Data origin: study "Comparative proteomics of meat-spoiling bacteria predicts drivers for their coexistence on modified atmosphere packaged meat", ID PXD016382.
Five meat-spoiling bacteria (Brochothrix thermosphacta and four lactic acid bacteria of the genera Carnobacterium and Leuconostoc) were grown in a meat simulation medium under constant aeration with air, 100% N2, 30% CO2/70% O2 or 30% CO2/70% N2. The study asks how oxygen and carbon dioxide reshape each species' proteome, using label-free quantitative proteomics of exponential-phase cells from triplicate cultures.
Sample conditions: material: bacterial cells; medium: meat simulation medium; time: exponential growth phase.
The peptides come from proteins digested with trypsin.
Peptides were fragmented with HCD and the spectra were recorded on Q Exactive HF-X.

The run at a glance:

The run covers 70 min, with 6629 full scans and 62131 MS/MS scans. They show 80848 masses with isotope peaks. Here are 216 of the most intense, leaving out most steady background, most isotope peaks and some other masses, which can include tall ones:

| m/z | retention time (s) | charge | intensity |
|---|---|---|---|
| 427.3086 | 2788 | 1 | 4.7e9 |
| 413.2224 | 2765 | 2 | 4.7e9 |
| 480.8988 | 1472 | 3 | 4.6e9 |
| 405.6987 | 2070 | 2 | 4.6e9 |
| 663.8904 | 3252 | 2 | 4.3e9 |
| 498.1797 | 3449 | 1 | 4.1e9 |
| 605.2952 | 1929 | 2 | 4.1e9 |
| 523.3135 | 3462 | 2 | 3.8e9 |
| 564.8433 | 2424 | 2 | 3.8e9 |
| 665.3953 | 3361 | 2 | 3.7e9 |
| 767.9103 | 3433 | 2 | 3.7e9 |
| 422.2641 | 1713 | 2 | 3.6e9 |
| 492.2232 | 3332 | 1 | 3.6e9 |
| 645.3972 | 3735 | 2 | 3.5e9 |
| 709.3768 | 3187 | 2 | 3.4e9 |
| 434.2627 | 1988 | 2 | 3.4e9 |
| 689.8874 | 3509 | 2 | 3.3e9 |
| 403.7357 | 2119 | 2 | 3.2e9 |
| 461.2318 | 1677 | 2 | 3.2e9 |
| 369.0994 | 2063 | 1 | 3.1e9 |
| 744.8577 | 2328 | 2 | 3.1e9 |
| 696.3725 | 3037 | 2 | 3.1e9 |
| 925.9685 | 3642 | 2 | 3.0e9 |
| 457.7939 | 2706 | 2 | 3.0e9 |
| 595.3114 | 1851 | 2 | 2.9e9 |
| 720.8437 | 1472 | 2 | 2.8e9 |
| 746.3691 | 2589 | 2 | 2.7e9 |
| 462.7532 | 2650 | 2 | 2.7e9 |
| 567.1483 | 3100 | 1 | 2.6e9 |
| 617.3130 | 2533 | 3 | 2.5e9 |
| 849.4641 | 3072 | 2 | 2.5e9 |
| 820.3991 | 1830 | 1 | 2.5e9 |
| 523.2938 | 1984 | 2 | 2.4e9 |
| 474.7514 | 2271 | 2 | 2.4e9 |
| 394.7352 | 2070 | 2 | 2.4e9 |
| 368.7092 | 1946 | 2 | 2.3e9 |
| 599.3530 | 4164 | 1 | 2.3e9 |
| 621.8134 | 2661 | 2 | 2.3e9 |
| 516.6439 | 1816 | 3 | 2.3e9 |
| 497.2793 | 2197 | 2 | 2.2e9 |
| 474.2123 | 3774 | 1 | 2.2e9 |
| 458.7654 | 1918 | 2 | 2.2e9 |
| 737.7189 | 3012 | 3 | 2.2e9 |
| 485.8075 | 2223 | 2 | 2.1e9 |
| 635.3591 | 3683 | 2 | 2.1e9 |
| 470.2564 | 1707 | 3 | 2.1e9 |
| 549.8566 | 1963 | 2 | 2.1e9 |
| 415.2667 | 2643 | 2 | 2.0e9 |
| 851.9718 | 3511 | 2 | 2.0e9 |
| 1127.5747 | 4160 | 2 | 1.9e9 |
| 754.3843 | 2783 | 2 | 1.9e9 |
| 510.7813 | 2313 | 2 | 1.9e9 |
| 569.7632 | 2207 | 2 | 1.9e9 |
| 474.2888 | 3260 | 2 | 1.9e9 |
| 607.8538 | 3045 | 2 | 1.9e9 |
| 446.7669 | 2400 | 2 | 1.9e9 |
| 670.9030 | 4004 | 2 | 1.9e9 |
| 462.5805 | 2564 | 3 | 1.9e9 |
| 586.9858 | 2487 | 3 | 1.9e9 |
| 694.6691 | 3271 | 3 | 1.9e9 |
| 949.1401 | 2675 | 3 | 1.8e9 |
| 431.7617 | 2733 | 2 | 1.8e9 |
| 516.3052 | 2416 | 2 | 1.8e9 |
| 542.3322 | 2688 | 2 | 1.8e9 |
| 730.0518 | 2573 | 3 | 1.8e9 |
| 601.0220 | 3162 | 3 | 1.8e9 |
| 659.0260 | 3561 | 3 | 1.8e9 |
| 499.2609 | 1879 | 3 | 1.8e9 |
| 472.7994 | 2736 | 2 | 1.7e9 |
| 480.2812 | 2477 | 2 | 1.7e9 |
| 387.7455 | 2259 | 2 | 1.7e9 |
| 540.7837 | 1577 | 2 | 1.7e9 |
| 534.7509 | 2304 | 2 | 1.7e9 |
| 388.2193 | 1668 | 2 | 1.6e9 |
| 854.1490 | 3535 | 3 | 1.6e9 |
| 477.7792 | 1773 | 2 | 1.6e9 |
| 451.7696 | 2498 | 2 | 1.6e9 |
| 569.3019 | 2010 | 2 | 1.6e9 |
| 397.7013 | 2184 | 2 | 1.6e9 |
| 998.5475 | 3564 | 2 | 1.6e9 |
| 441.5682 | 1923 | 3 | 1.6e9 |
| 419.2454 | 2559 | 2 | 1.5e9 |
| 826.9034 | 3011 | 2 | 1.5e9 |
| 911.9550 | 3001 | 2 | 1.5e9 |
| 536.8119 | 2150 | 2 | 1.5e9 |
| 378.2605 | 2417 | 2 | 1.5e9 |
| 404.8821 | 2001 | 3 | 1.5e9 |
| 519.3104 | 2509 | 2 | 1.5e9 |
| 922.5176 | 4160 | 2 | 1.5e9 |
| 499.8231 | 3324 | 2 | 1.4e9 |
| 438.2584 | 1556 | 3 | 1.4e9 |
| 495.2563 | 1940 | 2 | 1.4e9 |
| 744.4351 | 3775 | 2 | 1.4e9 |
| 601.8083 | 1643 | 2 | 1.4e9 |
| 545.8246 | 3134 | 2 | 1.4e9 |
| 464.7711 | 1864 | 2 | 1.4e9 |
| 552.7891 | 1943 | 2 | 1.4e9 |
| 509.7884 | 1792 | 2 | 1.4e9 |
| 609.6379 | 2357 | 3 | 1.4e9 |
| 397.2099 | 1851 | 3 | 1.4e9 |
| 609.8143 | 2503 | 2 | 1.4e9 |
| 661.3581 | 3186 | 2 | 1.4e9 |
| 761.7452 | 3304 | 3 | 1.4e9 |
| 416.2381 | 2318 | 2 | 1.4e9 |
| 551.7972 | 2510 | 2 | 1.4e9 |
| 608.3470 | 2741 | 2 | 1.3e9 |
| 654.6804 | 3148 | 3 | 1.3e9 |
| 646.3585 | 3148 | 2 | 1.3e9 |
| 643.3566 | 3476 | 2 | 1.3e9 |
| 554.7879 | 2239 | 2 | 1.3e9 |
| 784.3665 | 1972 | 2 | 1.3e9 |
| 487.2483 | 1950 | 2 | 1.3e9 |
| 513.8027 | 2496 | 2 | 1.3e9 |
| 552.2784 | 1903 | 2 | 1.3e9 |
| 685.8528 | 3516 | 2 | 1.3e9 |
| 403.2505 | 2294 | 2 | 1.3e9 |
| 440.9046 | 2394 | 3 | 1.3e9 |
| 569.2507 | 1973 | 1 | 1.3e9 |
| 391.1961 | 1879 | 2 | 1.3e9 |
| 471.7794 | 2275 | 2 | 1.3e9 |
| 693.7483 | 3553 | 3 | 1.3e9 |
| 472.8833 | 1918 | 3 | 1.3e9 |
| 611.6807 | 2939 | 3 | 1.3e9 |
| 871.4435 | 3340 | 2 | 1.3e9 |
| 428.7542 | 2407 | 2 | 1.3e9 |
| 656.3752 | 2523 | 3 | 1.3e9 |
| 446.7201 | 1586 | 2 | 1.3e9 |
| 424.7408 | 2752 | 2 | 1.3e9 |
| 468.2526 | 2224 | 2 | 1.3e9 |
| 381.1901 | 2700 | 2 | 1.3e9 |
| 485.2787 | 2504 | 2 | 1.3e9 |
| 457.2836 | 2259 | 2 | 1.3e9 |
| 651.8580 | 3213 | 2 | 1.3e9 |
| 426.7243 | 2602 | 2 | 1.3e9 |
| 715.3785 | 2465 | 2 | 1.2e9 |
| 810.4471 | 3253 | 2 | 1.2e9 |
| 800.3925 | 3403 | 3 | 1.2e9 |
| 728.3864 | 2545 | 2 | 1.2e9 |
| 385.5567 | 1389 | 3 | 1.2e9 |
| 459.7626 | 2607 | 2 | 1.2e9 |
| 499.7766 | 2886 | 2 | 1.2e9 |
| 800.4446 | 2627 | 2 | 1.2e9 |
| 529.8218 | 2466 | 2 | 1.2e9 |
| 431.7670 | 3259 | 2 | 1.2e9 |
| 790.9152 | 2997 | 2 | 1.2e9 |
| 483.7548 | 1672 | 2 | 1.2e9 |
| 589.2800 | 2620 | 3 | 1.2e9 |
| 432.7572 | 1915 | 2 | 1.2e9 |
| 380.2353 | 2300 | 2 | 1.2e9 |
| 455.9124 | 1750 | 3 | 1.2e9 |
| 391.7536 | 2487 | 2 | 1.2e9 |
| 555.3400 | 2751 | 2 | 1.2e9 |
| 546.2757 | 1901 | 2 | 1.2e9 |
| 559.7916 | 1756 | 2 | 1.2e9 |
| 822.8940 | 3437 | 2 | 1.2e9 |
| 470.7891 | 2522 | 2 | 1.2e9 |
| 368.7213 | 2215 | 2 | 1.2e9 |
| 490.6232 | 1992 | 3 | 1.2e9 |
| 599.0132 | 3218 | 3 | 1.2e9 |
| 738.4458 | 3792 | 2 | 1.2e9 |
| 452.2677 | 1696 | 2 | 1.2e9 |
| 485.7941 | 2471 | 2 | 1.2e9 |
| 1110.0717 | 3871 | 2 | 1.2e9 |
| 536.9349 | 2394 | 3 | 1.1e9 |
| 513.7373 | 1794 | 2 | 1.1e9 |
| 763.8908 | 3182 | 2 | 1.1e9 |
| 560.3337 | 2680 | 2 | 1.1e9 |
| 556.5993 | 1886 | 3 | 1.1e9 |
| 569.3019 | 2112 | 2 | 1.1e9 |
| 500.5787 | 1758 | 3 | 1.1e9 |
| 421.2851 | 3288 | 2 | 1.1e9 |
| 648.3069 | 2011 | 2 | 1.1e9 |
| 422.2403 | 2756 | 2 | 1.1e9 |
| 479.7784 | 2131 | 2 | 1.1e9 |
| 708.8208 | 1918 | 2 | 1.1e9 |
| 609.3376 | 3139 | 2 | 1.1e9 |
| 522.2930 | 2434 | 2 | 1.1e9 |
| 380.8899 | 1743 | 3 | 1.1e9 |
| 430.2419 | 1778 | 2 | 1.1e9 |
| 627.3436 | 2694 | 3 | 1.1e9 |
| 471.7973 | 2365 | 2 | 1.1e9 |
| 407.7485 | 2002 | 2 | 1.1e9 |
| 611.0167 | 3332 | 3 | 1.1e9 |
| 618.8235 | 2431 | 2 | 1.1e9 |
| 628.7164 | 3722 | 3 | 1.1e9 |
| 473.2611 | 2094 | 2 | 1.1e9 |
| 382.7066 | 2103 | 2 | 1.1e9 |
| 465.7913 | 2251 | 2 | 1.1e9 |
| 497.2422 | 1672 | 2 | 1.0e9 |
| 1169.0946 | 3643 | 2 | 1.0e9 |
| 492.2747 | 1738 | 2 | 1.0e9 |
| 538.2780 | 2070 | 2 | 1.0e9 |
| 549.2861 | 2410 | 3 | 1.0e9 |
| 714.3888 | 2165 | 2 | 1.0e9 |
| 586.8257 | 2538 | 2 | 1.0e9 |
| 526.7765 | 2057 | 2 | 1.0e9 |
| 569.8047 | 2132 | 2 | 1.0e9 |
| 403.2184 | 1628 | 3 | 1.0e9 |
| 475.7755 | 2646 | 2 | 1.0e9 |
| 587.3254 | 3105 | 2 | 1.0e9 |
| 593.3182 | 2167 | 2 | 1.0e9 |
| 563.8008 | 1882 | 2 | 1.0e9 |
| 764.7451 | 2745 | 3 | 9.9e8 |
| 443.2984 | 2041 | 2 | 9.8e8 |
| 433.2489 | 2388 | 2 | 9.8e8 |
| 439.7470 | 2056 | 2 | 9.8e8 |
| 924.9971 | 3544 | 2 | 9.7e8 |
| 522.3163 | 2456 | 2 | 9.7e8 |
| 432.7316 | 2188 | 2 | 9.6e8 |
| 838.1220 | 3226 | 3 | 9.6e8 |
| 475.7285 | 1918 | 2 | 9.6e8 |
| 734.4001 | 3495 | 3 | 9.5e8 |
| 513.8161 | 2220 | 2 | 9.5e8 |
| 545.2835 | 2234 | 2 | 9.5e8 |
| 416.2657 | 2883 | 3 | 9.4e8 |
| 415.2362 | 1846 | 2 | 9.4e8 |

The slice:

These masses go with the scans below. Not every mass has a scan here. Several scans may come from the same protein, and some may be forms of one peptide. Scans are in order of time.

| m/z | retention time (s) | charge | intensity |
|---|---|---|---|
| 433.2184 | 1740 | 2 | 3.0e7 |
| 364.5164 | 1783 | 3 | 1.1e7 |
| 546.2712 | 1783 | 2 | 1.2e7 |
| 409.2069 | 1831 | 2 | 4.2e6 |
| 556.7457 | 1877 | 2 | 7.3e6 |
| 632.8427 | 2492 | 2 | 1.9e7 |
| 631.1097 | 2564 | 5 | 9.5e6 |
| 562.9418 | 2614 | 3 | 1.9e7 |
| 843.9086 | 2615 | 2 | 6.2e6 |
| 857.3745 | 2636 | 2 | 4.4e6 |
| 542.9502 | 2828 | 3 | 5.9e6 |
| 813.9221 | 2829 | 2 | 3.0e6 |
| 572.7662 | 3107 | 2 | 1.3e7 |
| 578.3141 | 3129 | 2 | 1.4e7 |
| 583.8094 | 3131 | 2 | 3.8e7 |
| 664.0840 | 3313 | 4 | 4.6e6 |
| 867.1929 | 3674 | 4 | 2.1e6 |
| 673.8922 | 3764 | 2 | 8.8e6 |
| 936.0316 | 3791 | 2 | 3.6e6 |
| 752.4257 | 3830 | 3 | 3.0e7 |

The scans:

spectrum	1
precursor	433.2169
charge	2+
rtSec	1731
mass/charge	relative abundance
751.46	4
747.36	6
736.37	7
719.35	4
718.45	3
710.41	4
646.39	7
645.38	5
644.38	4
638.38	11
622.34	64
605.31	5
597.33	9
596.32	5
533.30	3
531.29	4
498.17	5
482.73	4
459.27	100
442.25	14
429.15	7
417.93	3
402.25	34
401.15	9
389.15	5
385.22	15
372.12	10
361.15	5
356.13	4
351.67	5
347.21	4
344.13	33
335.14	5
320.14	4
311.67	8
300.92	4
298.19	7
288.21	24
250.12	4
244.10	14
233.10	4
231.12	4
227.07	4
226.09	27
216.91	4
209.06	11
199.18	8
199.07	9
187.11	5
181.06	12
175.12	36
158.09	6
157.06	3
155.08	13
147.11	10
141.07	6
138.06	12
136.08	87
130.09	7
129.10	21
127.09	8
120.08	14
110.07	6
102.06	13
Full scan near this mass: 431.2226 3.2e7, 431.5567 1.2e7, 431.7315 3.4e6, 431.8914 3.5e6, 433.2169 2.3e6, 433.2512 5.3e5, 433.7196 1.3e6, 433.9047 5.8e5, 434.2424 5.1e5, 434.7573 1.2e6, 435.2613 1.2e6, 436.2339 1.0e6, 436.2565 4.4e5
What it could be:
1) ENYGNIR - very high, 99%
Assigned peaks: [(102.06, "a(1)+"), (136.08, "imm. Y"), (158.09, "y(1)-NH3+"), (175.12, "y(1)+"), (226.09, "b(2)-H2O+"), (227.07, "b(2)-NH3+"), (244.10, "b(2)+"), (288.21, "y(2)+"), (311.67, "y(5)++"), (335.14, "NYG internal"), (385.22, "y(3)-NH3+"), (389.15, "b(3)-H2O+"), (402.25, "y(3)+"), (442.25, "y(4)-NH3+"), (459.27, "y(4)+"), (605.31, "y(5)-NH3+"), (622.34, "y(5)+"), (719.35, "y(6)-NH3+")]

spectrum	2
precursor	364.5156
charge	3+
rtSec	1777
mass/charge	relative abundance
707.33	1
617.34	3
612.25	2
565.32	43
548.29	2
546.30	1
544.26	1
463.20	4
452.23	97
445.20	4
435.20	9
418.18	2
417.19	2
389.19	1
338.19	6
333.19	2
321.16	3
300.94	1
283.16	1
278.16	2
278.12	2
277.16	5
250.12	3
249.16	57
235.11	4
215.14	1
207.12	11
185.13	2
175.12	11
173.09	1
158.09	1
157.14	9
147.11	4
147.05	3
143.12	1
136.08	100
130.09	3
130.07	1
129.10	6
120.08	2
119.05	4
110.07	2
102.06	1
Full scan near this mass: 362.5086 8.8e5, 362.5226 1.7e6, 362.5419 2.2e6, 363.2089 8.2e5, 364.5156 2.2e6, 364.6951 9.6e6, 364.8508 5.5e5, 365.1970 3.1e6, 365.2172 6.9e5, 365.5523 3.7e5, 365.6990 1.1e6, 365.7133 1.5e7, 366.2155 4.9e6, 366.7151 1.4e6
What it could be:
1) AIEAYHEMK - high, 95%
Assigned peaks: [(110.07, "imm. H"), (130.09, "y(1)-NH3+"), (136.08, "imm. Y"), (147.11, "y(1)+"), (157.14, "a(2)+"), (185.13, "b(2)+"), (278.16, "y(2)+"), (389.19, "y(3)-H2O+"), (445.20, "y(7)-H2O++"), (544.26, "y(4)+")]

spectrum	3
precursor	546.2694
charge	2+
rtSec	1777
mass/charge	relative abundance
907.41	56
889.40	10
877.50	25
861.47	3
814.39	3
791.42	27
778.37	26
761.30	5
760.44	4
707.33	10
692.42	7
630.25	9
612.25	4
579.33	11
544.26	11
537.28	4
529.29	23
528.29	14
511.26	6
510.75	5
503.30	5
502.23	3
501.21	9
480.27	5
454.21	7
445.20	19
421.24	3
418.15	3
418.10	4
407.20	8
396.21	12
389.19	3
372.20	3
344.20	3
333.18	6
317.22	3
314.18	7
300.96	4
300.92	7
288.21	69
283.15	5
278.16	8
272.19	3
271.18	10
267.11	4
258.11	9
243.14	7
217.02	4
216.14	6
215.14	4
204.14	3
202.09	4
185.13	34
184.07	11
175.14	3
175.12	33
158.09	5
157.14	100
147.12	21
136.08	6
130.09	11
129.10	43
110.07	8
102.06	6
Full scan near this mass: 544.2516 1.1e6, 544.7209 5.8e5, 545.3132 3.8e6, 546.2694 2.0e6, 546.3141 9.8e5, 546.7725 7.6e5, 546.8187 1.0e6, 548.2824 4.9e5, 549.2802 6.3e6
Same neutral mass as scan 2, in a different charge state and at about the same time. Recurring here: scan 2's b(2)+, y(1)+, y(2)+ and y(4)+.
What it could be:
1) AIEAYHEMK - very high, 99%
Assigned peaks: [(102.06, "imm. E"), (110.07, "imm. H"), (129.10, "y(1)-H2O+"), (130.09, "y(1)-NH3+"), (136.08, "imm. Y"), (147.12, "y(1)+"), (157.14, "a(2)+"), (185.13, "b(2)+"), (215.14, "IE-CO internal"), (243.14, "IE internal"), (267.11, "HE internal"), (278.16, "y(2)+"), (314.18, "b(3)+"), (389.19, "y(3)-H2O+"), (407.20, "y(3)+"), (445.20, "y(7)-H2O++"), (454.21, "y(7)++"), (501.21, "EAYH internal"), (510.75, "y(8)++"), (544.26, "y(4)+"), (707.33, "y(5)+"), (778.37, "y(6)+"), (889.40, "y(7)-H2O+"), (907.41, "y(7)+")]

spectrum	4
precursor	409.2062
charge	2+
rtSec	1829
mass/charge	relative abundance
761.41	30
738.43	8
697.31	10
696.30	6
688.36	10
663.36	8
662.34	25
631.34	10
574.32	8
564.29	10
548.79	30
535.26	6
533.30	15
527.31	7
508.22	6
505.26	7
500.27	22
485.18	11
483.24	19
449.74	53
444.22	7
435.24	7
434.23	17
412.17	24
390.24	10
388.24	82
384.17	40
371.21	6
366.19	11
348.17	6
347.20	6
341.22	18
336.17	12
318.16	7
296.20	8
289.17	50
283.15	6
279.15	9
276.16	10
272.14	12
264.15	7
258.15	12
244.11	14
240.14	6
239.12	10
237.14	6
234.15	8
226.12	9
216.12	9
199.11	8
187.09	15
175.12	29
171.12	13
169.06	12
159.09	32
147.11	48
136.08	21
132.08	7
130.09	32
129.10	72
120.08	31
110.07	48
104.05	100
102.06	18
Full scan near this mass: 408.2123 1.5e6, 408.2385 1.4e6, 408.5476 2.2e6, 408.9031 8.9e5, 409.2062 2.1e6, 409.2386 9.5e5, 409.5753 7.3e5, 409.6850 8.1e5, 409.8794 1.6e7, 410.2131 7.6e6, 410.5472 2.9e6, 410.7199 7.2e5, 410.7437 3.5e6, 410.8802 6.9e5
What it could be:
1) EGGWVNR - very high, 99%
Assigned peaks: [(102.06, "a(1)+"), (159.09, "imm. W"), (169.06, "b(2)-H2O+"), (175.12, "y(1)+"), (272.14, "y(2)-NH3+"), (279.15, "y(4)-NH3++"), (289.17, "y(2)+"), (336.17, "y(6)-NH3++"), (371.21, "y(3)-NH3+"), (388.24, "y(3)+"), (412.17, "b(4)-H2O+"), (574.32, "y(4)+"), (631.34, "y(5)+"), (688.36, "y(6)+")]
Likely also present: MPTHVEVSAEK [z=3] - y(1)+ 147.11, y(2)+ 276.16, y(3)+ 347.20, y(4)+ 434.23, y(5)+ 533.30, y(6)+ 662.34, y(7)+ 761.41

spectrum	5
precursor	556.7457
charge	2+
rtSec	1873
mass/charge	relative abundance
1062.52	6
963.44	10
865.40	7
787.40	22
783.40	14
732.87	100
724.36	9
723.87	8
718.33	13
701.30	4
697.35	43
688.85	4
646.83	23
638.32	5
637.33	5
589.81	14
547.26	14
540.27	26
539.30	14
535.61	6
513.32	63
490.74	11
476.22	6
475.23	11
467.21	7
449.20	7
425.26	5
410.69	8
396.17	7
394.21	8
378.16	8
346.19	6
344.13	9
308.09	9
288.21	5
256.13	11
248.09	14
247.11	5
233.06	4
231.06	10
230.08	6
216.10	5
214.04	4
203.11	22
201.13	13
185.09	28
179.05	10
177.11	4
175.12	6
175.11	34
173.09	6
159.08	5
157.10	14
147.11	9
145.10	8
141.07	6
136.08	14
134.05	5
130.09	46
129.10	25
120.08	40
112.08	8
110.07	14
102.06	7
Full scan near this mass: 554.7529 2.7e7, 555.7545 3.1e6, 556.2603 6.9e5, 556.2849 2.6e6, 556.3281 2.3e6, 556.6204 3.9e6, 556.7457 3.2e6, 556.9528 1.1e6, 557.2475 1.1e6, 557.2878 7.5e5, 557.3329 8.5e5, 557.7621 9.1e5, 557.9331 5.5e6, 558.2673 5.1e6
What it could be:
1) KMTDANGFND - high, 90%
Assigned peaks: [(120.08, "imm. F"), (134.05, "y(1)+"), (230.08, "y(2)-H2O+"), (231.06, "y(2)-NH3+"), (248.09, "y(2)+"), (476.22, "b(4)+"), (701.30, "b(7)-NH3+"), (718.33, "b(7)+"), (865.40, "b(8)+")]

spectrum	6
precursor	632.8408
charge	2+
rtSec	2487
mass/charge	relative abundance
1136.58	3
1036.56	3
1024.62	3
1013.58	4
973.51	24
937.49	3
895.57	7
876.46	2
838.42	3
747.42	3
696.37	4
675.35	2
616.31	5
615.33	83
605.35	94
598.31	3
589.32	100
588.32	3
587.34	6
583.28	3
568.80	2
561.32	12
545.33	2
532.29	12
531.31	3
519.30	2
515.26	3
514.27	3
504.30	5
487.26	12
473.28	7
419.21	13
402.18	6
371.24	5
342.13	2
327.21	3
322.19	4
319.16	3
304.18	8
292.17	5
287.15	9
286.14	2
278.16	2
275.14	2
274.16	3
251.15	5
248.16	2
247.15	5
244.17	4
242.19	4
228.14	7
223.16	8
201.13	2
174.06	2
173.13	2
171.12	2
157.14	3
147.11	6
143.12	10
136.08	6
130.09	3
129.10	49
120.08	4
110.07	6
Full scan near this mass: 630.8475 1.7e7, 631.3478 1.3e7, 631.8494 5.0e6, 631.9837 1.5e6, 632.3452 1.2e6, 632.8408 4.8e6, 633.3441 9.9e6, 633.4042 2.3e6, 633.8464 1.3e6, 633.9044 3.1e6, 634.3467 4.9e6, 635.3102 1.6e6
What it could be:
1) KYPEDIQLMK - high, 90%
Assigned peaks: [(129.10, "y(1)-H2O+"), (130.09, "y(1)-NH3+"), (136.08, "imm. Y"), (147.11, "y(1)+"), (274.16, "b(2)-H2O+"), (275.14, "b(2)-NH3+"), (278.16, "y(2)+"), (292.17, "b(2)+"), (487.26, "y(8)++"), (519.30, "y(4)+"), (568.80, "y(9)++"), (747.42, "y(6)+"), (876.46, "y(7)+"), (973.51, "y(8)+"), (1136.58, "y(9)+")]

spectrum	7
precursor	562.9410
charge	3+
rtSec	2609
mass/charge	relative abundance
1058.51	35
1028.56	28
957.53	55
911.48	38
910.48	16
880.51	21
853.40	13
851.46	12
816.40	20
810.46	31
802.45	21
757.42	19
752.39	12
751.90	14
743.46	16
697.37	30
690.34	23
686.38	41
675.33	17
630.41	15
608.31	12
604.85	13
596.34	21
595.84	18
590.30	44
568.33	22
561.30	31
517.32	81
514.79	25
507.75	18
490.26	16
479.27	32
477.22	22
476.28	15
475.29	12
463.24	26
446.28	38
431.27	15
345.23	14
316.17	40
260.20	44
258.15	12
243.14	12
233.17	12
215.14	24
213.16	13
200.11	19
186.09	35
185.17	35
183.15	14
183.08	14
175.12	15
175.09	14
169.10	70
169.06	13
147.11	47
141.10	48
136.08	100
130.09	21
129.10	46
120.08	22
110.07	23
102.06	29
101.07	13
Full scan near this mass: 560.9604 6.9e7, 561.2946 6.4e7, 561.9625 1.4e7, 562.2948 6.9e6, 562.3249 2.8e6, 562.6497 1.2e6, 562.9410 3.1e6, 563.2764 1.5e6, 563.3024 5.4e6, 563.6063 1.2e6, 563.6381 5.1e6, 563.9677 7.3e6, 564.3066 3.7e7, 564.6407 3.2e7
What it could be:
1) EIDHLPEYEADDLK - very high, 99%
Assigned peaks: [(102.06, "a(1)+"), (110.07, "imm. H"), (129.10, "y(1)-H2O+"), (130.09, "y(1)-NH3+"), (136.08, "imm. Y"), (147.11, "y(1)+"), (215.14, "a(2)+"), (243.14, "b(2)+"), (260.20, "y(2)+"), (477.22, "b(4)-H2O+"), (479.27, "IDHL internal"), (490.26, "y(4)+"), (561.30, "y(5)+"), (590.30, "b(5)-H2O+"), (608.31, "b(5)+"), (690.34, "y(6)+"), (816.40, "b(7)-H2O+"), (853.40, "y(7)+")]
Likely also present: KVSELEAEGDIATGIR [z=3] - y(1)+ 175.12, y(3)+ 345.23, y(4)+ 446.28, y(5)+ 517.32, y(6)+ 630.41, b(6)+ 686.38, b(7)+ 757.42, y(8)+ 802.45, b(10)+ 1058.51

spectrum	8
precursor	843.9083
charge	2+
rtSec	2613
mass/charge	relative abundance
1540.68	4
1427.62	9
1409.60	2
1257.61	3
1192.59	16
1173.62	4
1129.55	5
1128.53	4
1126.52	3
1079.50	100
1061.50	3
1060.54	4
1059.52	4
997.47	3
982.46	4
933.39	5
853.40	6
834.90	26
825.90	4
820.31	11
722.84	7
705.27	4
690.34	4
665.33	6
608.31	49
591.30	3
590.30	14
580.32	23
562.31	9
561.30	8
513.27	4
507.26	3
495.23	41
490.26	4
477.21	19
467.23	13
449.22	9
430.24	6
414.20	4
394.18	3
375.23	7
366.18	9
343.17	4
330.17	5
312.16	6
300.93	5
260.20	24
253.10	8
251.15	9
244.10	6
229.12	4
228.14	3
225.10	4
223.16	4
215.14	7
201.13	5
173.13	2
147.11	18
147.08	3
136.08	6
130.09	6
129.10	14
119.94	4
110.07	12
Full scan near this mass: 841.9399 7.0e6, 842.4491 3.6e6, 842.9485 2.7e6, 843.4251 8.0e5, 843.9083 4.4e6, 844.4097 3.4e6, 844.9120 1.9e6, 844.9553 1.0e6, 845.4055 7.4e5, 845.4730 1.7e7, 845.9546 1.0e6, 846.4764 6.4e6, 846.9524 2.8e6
The same neutral mass as scan 7, in a different charge state and at about the same time. Recurring here: scan 7's b(5)+, y(1)+, y(2)+, y(4)+, y(5)+, y(6)+ and y(7)+.
What it could be:
1) EIDHLPEYEADDLK - very high, 99%
Assigned peaks: [(110.07, "imm. H"), (129.10, "y(1)-H2O+"), (130.09, "y(1)-NH3+"), (136.08, "imm. Y"), (147.11, "y(1)+"), (201.13, "ID-CO internal"), (215.14, "a(2)+"), (223.16, "HL-CO internal"), (225.10, "DH-CO internal"), (229.12, "ID internal"), (251.15, "HL internal"), (253.10, "DH internal"), (260.20, "y(2)+"), (330.17, "a(3)+"), (366.18, "IDH internal"), (375.23, "y(3)+"), (467.23, "a(4)+"), (477.21, "b(4)-H2O+"), (490.26, "y(4)+"), (495.23, "b(4)+"), (561.30, "y(5)+"), (580.32, "a(5)+"), (590.30, "b(5)-H2O+"), (608.31, "b(5)+"), (665.33, "y(11)++"), (690.34, "y(6)+"), (722.84, "y(12)++"), (834.90, "precursor-H2O++"), (853.40, "y(7)+"), (982.46, "y(8)+"), (997.47, "b(8)+"), (1061.50, "y(9)-H2O+"), (1079.50, "y(9)+"), (1126.52, "b(9)+"), (1192.59, "y(10)+"), (1409.60, "b(12)-H2O+"), (1427.62, "b(12)+")]
Likely also present: DQVAVIGQSGDLAPADK [z=2] - b(2)+ 244.10, b(3)+ 343.17, b(4)+ 414.20, y(4)+ 430.24, b(5)+ 513.27

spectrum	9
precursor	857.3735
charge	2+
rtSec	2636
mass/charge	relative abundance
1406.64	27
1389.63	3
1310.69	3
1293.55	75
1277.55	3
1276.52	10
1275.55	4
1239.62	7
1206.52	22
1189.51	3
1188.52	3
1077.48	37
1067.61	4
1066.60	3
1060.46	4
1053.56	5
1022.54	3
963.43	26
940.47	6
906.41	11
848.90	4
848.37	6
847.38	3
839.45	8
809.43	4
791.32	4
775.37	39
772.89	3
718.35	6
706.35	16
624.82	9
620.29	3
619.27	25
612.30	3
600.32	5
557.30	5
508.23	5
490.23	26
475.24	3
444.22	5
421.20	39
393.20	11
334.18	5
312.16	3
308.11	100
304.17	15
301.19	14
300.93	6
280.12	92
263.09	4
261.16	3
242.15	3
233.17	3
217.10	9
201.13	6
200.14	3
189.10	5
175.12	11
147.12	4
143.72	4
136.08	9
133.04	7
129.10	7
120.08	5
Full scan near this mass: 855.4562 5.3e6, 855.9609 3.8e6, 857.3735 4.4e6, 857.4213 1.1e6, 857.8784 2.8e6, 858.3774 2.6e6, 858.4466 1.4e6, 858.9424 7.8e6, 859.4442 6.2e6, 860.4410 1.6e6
What it could be:
1) C(cam)FISENGMGVEGEER - very high, 99%
Assigned peaks: [(120.08, "imm. F"), (133.04, "a(1)+"), (175.12, "y(1)+"), (201.13, "IS internal"), (233.17, "FI-CO internal"), (261.16, "FI internal"), (280.12, "a(2)+"), (304.17, "y(2)+"), (308.11, "b(2)+"), (393.20, "a(3)+"), (421.20, "b(3)+"), (444.22, "ISEN internal"), (490.23, "y(4)+"), (508.23, "b(4)+"), (619.27, "y(5)+"), (718.35, "y(6)+"), (775.37, "y(7)+"), (848.37, "precursor-H2O++"), (906.41, "y(8)+"), (963.43, "y(9)+"), (1060.46, "y(10)-NH3+"), (1077.48, "y(10)+"), (1206.52, "y(11)+"), (1275.55, "y(12)-H2O+"), (1276.52, "y(12)-NH3+"), (1293.55, "y(12)+"), (1406.64, "y(13)+")]
Likely also present: GLYAAGELTGGLHGENR [z=2] - b(3)+ 334.18, y(5)+ 612.30, y(9)+ 940.47, y(10)+ 1053.56, y(12)+ 1239.62

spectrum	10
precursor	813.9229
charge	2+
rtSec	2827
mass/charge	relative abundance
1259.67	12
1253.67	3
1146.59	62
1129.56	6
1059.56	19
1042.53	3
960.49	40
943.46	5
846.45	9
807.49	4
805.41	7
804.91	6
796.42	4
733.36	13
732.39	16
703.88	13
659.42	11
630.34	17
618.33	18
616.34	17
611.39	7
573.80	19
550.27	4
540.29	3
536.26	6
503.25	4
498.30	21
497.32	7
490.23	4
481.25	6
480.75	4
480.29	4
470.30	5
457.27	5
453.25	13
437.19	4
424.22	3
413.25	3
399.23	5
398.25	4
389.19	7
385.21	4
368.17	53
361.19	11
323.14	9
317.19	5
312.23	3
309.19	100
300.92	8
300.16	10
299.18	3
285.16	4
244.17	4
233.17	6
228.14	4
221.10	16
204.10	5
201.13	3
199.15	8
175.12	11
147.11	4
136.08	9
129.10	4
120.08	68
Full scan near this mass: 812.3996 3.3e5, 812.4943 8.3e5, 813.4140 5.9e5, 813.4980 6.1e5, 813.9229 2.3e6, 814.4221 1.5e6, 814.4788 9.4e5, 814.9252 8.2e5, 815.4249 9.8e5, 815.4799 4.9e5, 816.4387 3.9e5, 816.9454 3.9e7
What it could be:
1) YGFISVNLDKEGER - very high, 99%
Assigned peaks: [(120.08, "imm. F"), (136.08, "imm. Y"), (175.12, "y(1)+"), (201.13, "IS internal"), (221.10, "b(2)+"), (228.14, "NL internal"), (361.19, "y(3)+"), (368.17, "b(3)+"), (453.25, "a(4)+"), (480.75, "y(8)++"), (481.25, "b(4)+"), (490.23, "y(4)+"), (550.27, "b(5)-H2O+"), (573.80, "y(10)++"), (618.33, "y(5)+"), (630.34, "y(11)++"), (703.88, "y(12)++"), (732.39, "y(13)++"), (733.36, "y(6)+"), (804.91, "precursor-H2O++"), (805.41, "precursor-NH3++"), (846.45, "y(7)+"), (943.46, "y(8)-NH3+"), (960.49, "y(8)+"), (1042.53, "y(9)-NH3+"), (1059.56, "y(9)+"), (1129.56, "y(10)-NH3+"), (1146.59, "y(10)+"), (1259.67, "y(11)+")]

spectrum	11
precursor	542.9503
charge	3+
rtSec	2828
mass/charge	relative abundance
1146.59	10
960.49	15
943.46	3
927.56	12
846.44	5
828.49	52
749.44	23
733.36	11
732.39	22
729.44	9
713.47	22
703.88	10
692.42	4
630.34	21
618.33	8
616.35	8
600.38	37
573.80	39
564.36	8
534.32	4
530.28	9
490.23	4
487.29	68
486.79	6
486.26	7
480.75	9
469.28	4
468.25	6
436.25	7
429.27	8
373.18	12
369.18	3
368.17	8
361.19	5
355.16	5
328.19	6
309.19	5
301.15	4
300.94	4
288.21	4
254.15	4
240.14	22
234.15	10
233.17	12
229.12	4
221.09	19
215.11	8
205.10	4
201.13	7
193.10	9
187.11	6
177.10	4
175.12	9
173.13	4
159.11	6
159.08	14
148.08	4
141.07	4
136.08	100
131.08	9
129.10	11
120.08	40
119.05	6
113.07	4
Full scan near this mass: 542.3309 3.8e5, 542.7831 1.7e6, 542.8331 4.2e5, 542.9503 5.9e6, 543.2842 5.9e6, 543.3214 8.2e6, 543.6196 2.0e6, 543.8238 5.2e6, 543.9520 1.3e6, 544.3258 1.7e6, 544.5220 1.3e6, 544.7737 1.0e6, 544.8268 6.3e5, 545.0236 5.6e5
Same neutral mass as scan 10, at another charge and at about the same time. Recurring here: scan 10's y(7)+, y(8)+, y(8)++, y(10)+, y(10)++, y(11)++, y(12)++ and y(13)++.
What it could be:
1) YGFISVNLDKEGER - very high, 99%
Assigned peaks: [(120.08, "imm. F"), (136.08, "imm. Y"), (159.11, "SV-CO internal"), (173.13, "IS-CO internal"), (175.12, "y(1)+"), (177.10, "GF-CO internal"), (187.11, "SV internal"), (193.10, "a(2)+"), (201.13, "IS internal"), (205.10, "GF internal"), (221.09, "b(2)+"), (229.12, "LD internal"), (301.15, "y(5)-NH3++"), (361.19, "y(3)+"), (368.17, "b(3)+"), (480.75, "y(8)++"), (490.23, "y(4)+"), (530.28, "y(9)++"), (573.80, "y(10)++"), (618.33, "y(5)+"), (630.34, "y(11)++"), (703.88, "y(12)++"), (732.39, "y(13)++"), (733.36, "y(6)+"), (846.44, "y(7)+"), (943.46, "y(8)-NH3+"), (960.49, "y(8)+"), (1146.59, "y(10)+")]
Likely also present: GTVDILPGVSK [z=2] - b(2)+ 159.08, y(2)+ 234.15, b(4)+ 373.18, b(5)+ 486.26, y(5)+ 487.29, y(6)+ 600.38, y(7)+ 713.47, y(8)+ 828.49, y(9)+ 927.56

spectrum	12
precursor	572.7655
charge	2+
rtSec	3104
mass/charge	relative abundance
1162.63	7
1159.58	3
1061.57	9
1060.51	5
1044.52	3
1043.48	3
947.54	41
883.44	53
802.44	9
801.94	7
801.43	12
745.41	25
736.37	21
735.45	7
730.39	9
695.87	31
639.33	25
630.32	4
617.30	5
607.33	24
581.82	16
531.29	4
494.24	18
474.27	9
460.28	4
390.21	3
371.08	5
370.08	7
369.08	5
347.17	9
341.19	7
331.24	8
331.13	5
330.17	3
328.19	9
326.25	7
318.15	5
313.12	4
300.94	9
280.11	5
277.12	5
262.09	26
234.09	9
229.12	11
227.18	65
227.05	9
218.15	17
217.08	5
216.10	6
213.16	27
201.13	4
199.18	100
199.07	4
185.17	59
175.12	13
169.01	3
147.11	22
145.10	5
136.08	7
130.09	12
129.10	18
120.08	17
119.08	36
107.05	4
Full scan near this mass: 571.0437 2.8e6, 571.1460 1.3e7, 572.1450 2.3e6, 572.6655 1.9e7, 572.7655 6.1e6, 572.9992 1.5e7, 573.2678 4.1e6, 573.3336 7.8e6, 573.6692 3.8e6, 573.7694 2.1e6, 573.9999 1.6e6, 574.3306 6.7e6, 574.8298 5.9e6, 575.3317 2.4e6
What it could be:
1) TC(cam)FELFGDR - very high, 99%
Assigned peaks: [(120.08, "imm. F"), (175.12, "y(1)+"), (234.09, "a(2)+"), (262.09, "b(2)+"), (347.17, "y(3)+"), (390.21, "FEL internal"), (494.24, "y(4)+"), (607.33, "y(5)+"), (736.37, "y(6)+"), (883.44, "y(7)+"), (1043.48, "y(8)+")]
Likely also present: ILVIDTNPDKFELAK [z=3] - y(1)+ 147.11, y(2)+ 218.15, b(2)+ 227.18, b(3)+ 326.25, y(3)+ 331.24, y(4)+ 460.28, y(6)+ 735.45, y(8)+ 947.54, y(9)+ 1061.57, y(10)+ 1162.63

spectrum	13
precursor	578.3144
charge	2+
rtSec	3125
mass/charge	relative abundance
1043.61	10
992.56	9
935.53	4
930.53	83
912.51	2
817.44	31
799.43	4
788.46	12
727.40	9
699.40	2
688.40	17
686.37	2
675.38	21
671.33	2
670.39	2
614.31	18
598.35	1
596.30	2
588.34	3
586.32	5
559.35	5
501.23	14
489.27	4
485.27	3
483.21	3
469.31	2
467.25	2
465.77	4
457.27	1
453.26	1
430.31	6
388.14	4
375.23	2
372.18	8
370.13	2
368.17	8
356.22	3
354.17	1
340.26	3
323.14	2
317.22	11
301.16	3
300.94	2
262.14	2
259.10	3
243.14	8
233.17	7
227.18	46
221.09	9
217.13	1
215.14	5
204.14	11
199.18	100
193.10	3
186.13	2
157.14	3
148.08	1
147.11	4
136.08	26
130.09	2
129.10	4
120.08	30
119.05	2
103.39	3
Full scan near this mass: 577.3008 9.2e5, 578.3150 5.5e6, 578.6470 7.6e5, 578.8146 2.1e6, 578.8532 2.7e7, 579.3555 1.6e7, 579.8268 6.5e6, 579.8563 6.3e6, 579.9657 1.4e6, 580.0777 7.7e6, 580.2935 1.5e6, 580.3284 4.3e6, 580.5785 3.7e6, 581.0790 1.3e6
Against scan 11, the neutral mass is about 471.21 Da lighter. Recurring here: scan 11's b(2)+ and b(3)+. Moved by the same mass: that scan's y(5)+ to 147.11 (y(1)+ here), y(6)+ to 262.14 (y(2)+ here), y(7)+ to 375.23 (y(3)+ here), y(8)+ to 489.27 (y(4)+ here), y(10)+ to 675.38 (y(6)+ here).
What it could be:
1) YGFISVNLDK - very high, 99%
Assigned peaks: [(120.08, "imm. F"), (129.10, "y(1)-H2O+"), (130.09, "y(1)-NH3+"), (136.08, "imm. Y"), (147.11, "y(1)+"), (193.10, "a(2)+"), (221.09, "b(2)+"), (262.14, "y(2)+"), (301.16, "SVN internal"), (368.17, "b(3)+"), (375.23, "y(3)+"), (489.27, "y(4)+"), (588.34, "y(5)+"), (675.38, "y(6)+"), (788.46, "y(7)+"), (935.53, "y(8)+"), (992.56, "y(9)+")]
Likely also present: IIIEEELIGK [z=2] - y(2)+ 204.14, b(2)+ 227.18, y(3)+ 317.22, b(3)+ 340.26, y(4)+ 430.31, b(4)+ 469.31, y(5)+ 559.35, b(5)+ 598.35, y(6)+ 688.40, b(6)+ 727.40, y(7)+ 817.44, y(8)+ 930.53, y(9)+ 1043.61

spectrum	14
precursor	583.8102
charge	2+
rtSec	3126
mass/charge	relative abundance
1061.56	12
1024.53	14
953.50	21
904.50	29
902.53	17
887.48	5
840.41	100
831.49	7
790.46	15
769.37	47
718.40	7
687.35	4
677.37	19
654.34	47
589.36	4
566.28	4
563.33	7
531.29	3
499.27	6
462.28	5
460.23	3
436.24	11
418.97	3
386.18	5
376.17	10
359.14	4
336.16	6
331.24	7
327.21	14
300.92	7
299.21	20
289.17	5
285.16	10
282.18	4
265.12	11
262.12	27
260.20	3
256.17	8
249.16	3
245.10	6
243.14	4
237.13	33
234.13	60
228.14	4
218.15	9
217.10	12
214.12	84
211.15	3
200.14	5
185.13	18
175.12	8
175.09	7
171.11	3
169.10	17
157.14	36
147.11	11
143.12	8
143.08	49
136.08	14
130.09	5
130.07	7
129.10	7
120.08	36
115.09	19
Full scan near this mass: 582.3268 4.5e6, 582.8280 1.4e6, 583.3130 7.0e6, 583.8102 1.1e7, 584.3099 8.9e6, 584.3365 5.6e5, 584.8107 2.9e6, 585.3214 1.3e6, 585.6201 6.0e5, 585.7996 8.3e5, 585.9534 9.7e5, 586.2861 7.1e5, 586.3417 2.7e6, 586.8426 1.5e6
What it could be:
1) AAAIADAFFNR - very high, 99%
Assigned peaks: [(115.09, "a(2)+"), (120.08, "imm. F"), (143.08, "b(2)+"), (157.14, "AI-CO internal"), (175.12, "y(1)+"), (185.13, "AI internal"), (214.12, "b(3)+"), (234.13, "FN-CO internal"), (256.17, "AAI internal"), (262.12, "FN internal"), (289.17, "y(2)+"), (299.21, "a(4)+"), (327.21, "b(4)+"), (436.24, "y(3)+"), (566.28, "y(4)-NH3+"), (654.34, "y(5)+"), (769.37, "y(6)+"), (840.41, "y(7)+"), (953.50, "y(8)+"), (1024.53, "y(9)+")]

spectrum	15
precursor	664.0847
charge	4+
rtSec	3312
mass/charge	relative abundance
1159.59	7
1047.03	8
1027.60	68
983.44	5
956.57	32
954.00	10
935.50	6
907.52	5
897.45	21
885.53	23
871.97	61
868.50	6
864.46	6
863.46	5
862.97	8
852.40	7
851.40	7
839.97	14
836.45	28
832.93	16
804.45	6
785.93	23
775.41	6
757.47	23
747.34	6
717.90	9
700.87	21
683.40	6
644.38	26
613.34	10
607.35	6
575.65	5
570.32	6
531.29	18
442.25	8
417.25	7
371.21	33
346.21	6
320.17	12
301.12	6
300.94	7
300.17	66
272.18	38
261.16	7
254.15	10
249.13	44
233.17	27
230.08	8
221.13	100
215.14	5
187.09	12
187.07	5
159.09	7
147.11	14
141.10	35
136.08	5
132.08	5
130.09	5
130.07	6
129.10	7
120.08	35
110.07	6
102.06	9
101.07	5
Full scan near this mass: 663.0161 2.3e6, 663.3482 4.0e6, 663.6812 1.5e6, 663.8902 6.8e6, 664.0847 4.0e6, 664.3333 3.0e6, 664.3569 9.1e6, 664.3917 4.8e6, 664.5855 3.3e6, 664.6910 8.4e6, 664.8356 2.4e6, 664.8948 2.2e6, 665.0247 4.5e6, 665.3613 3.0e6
What it could be:
1) FINDAGEIEDDYRIEFISEHLK - high, 90%
Assigned peaks: [(102.06, "imm. E"), (110.07, "imm. H"), (120.08, "imm. F"), (129.10, "y(1)-H2O+"), (130.09, "y(1)-NH3+"), (136.08, "imm. Y"), (147.11, "y(1)+"), (233.17, "a(2)+"), (261.16, "b(2)+"), (613.34, "y(5)+"), (717.90, "y(11)++"), (747.34, "b(7)+"), (775.41, "y(12)++"), (832.93, "y(13)++"), (897.45, "y(14)++"), (954.00, "y(15)++"), (1047.03, "y(17)++")]
Likely also present: LWAAQLINAAQK [z=2] - b(2)+ 300.17, y(3)+ 346.21, b(3)+ 371.21, y(4)+ 417.25, b(4)+ 442.25, y(5)+ 531.29, b(5)+ 570.32, y(6)+ 644.38, b(6)+ 683.40, y(7)+ 757.47, y(8)+ 885.53, y(9)+ 956.57, y(10)+ 1027.60

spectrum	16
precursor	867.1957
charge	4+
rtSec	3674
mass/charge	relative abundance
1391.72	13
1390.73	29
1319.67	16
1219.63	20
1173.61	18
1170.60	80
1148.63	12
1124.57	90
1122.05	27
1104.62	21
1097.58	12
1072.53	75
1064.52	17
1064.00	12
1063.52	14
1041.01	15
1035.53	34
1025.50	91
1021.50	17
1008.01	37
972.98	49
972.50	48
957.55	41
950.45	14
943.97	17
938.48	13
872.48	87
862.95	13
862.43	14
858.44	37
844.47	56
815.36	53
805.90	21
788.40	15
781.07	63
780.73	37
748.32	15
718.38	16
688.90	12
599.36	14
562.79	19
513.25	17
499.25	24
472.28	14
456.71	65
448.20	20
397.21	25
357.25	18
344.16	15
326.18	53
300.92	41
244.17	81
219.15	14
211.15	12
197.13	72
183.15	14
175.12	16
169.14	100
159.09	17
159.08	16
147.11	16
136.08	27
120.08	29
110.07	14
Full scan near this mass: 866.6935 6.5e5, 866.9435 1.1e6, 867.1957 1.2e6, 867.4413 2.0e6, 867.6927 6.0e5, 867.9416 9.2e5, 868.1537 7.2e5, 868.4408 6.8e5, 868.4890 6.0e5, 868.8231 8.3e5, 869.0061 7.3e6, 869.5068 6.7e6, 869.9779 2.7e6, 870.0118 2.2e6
What it could be:
1) WFTHNEPIVPVEAGYLYQFHYPMEINLR as its M+2 isotope - very high, 99%
Assigned peaks: [(110.07, "imm. H"), (120.08, "imm. F"), (136.08, "imm. Y"), (159.09, "imm. W"), (169.14, "VP-CO internal"), (175.12, "y(1)+"), (183.15, "PI-CO internal"), (197.13, "VP internal"), (211.15, "PI internal"), (326.18, "PVE internal"), (397.21, "PVEA internal"), (448.20, "b(7)-NH3++"), (456.71, "b(7)++"), (513.25, "b(8)++"), (562.79, "b(9)++"), (780.73, "y(19)+++"), (781.07, "y(19)+++ iso1"), (805.90, "y(12)++"), (815.36, "b(6)+"), (862.43, "y(13)++"), (872.48, "y(7)+"), (943.97, "y(14)++"), (972.50, "y(15)++"), (1008.01, "y(16)++"), (1021.50, "b(25)+++"), (1025.50, "b(8)+"), (1035.53, "y(8)+"), (1063.52, "y(17)-H2O++"), (1064.00, "y(17)-NH3++"), (1064.52, "b(18)-NH3++"), (1072.53, "y(17)++"), (1122.05, "y(18)++"), (1124.57, "b(9)+"), (1170.60, "y(19)++"), (1319.67, "y(10)+")]

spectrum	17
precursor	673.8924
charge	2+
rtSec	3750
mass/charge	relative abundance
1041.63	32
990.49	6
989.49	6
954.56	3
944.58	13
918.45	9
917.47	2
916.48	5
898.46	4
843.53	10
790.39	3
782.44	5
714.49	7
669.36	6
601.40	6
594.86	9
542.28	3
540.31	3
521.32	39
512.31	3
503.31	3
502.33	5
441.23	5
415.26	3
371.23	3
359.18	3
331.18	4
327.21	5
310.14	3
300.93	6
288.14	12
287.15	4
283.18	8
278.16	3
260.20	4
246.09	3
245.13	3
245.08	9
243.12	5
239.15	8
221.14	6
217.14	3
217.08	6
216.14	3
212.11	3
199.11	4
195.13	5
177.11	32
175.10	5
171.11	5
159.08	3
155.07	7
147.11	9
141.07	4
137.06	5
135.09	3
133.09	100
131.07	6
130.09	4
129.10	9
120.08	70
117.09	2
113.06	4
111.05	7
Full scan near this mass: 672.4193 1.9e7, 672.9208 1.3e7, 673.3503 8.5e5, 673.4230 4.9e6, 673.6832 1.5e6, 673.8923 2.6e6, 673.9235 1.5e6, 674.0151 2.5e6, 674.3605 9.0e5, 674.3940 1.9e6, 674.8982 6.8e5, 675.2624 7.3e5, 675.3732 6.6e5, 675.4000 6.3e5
What it could be:
1) GTFPTELVEILK - very high, 99%
Assigned peaks: [(120.08, "imm. F"), (129.10, "y(1)-H2O+"), (130.09, "y(1)-NH3+"), (141.07, "b(2)-H2O+"), (147.11, "y(1)+"), (159.08, "b(2)+"), (260.20, "y(2)+"), (278.16, "a(3)+"), (288.14, "b(3)-H2O+"), (502.33, "y(4)+"), (512.31, "y(9)-H2O++"), (521.32, "y(9)++"), (540.31, "PTELV internal"), (594.86, "y(10)++"), (601.40, "y(5)+"), (669.36, "PTELVE internal"), (714.49, "y(6)+"), (843.53, "y(7)+"), (944.58, "y(8)+"), (1041.63, "y(9)+")]

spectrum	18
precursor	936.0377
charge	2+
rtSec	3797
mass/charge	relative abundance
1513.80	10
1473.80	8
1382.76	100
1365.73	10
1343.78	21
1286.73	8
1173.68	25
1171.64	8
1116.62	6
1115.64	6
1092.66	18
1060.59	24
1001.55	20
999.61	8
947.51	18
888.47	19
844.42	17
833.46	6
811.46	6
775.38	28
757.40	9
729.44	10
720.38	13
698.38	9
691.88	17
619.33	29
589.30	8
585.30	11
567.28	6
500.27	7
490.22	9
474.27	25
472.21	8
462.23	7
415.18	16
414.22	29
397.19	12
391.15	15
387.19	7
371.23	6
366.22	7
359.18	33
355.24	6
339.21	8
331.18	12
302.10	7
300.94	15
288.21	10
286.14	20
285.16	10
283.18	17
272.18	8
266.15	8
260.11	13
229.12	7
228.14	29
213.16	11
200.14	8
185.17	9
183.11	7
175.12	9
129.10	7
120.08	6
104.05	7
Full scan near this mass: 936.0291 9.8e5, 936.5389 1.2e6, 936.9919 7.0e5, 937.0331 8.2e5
What it could be:
1) LDGEIGIILNLTPSYPR - high, 90%
Assigned peaks: [(175.12, "y(1)+"), (229.12, "b(2)+"), (272.18, "y(2)+"), (286.14, "b(3)+"), (302.10, "DGE internal"), (387.19, "a(4)+"), (415.18, "b(4)+"), (567.28, "b(6)-H2O+"), (585.30, "b(6)+"), (619.33, "y(5)+"), (698.38, "b(7)+"), (720.38, "y(6)+"), (811.46, "b(8)+"), (833.46, "y(7)+"), (947.51, "y(8)+"), (1060.59, "y(9)+"), (1173.68, "y(10)+"), (1343.78, "y(12)+")]

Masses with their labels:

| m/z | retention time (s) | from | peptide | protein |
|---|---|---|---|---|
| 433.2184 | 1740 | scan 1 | ENYGNIR | Glycoside hydrolase family 1 protein (A0AAW9JNN0) |
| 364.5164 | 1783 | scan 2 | AIEAYHEMK | Glycoside hydrolase family 1 protein (A0AAW9JNN0) |
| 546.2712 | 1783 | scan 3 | AIEAYHEMK | Glycoside hydrolase family 1 protein (A0AAW9JNN0) |
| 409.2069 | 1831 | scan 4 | EGGWVNR | Glycoside hydrolase family 1 protein (A0AAW9JNN0) |
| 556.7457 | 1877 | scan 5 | KMTDANGFND | Glycoside hydrolase family 1 protein (A0AAW9JNN0) |
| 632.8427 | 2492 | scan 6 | KYPEDIQLMK | Glycoside hydrolase family 1 protein (A0AAW9JNN0) |
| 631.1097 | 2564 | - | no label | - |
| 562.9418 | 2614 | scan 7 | EIDHLPEYEADDLK | Glycoside hydrolase family 1 protein (A0AAW9JNN0) |
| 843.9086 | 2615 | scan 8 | EIDHLPEYEADDLK | Glycoside hydrolase family 1 protein (A0AAW9JNN0) |
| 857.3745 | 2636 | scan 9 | C(cam)FISENGMGVEGEER | Glycoside hydrolase family 1 protein (A0AAW9JNN0) |
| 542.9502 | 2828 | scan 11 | YGFISVNLDKEGER | Glycoside hydrolase family 1 protein (A0AAW9JNN0) |
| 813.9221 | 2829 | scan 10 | YGFISVNLDKEGER | Glycoside hydrolase family 1 protein (A0AAW9JNN0) |
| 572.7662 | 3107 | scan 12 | TC(cam)FELFGDR | Glycoside hydrolase family 1 protein (A0AAW9JNN0) |
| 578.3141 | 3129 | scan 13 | YGFISVNLDK | Glycoside hydrolase family 1 protein (A0AAW9JNN0) |
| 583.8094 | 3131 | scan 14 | AAAIADAFFNR | Glycoside hydrolase family 1 protein (A0AAW9JNN0) |
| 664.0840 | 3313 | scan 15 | FINDAGEIEDDYRIEFISEHLK | Glycoside hydrolase family 1 protein (A0AAW9JNN0) |
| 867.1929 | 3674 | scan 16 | WFTHNEPIVPVEAGYLYQFHYPMEINLR as its M+2 isotope | Glycoside hydrolase family 1 protein (A0AAW9JNN0) |
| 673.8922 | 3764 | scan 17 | GTFPTELVEILK | Glycoside hydrolase family 1 protein (A0AAW9JNN0) |
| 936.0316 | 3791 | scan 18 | LDGEIGIILNLTPSYPR | Glycoside hydrolase family 1 protein (A0AAW9JNN0) |
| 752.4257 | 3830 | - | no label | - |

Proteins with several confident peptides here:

- Scans 1, 2, 3, 4, 5, 6, 7, 8, 9, 10, 11, 12, 13, 14, 15, 16, 17 and 18: 15 peptides of Glycoside hydrolase family 1 protein (RAK27_00820, A0AAW9JNN0). These scans cover residues 61-70, 132-138, 150-158, 162-189, 205-230, 240-250, 259-284, 355-398, 432-445 and 456-465 of its 465 residues.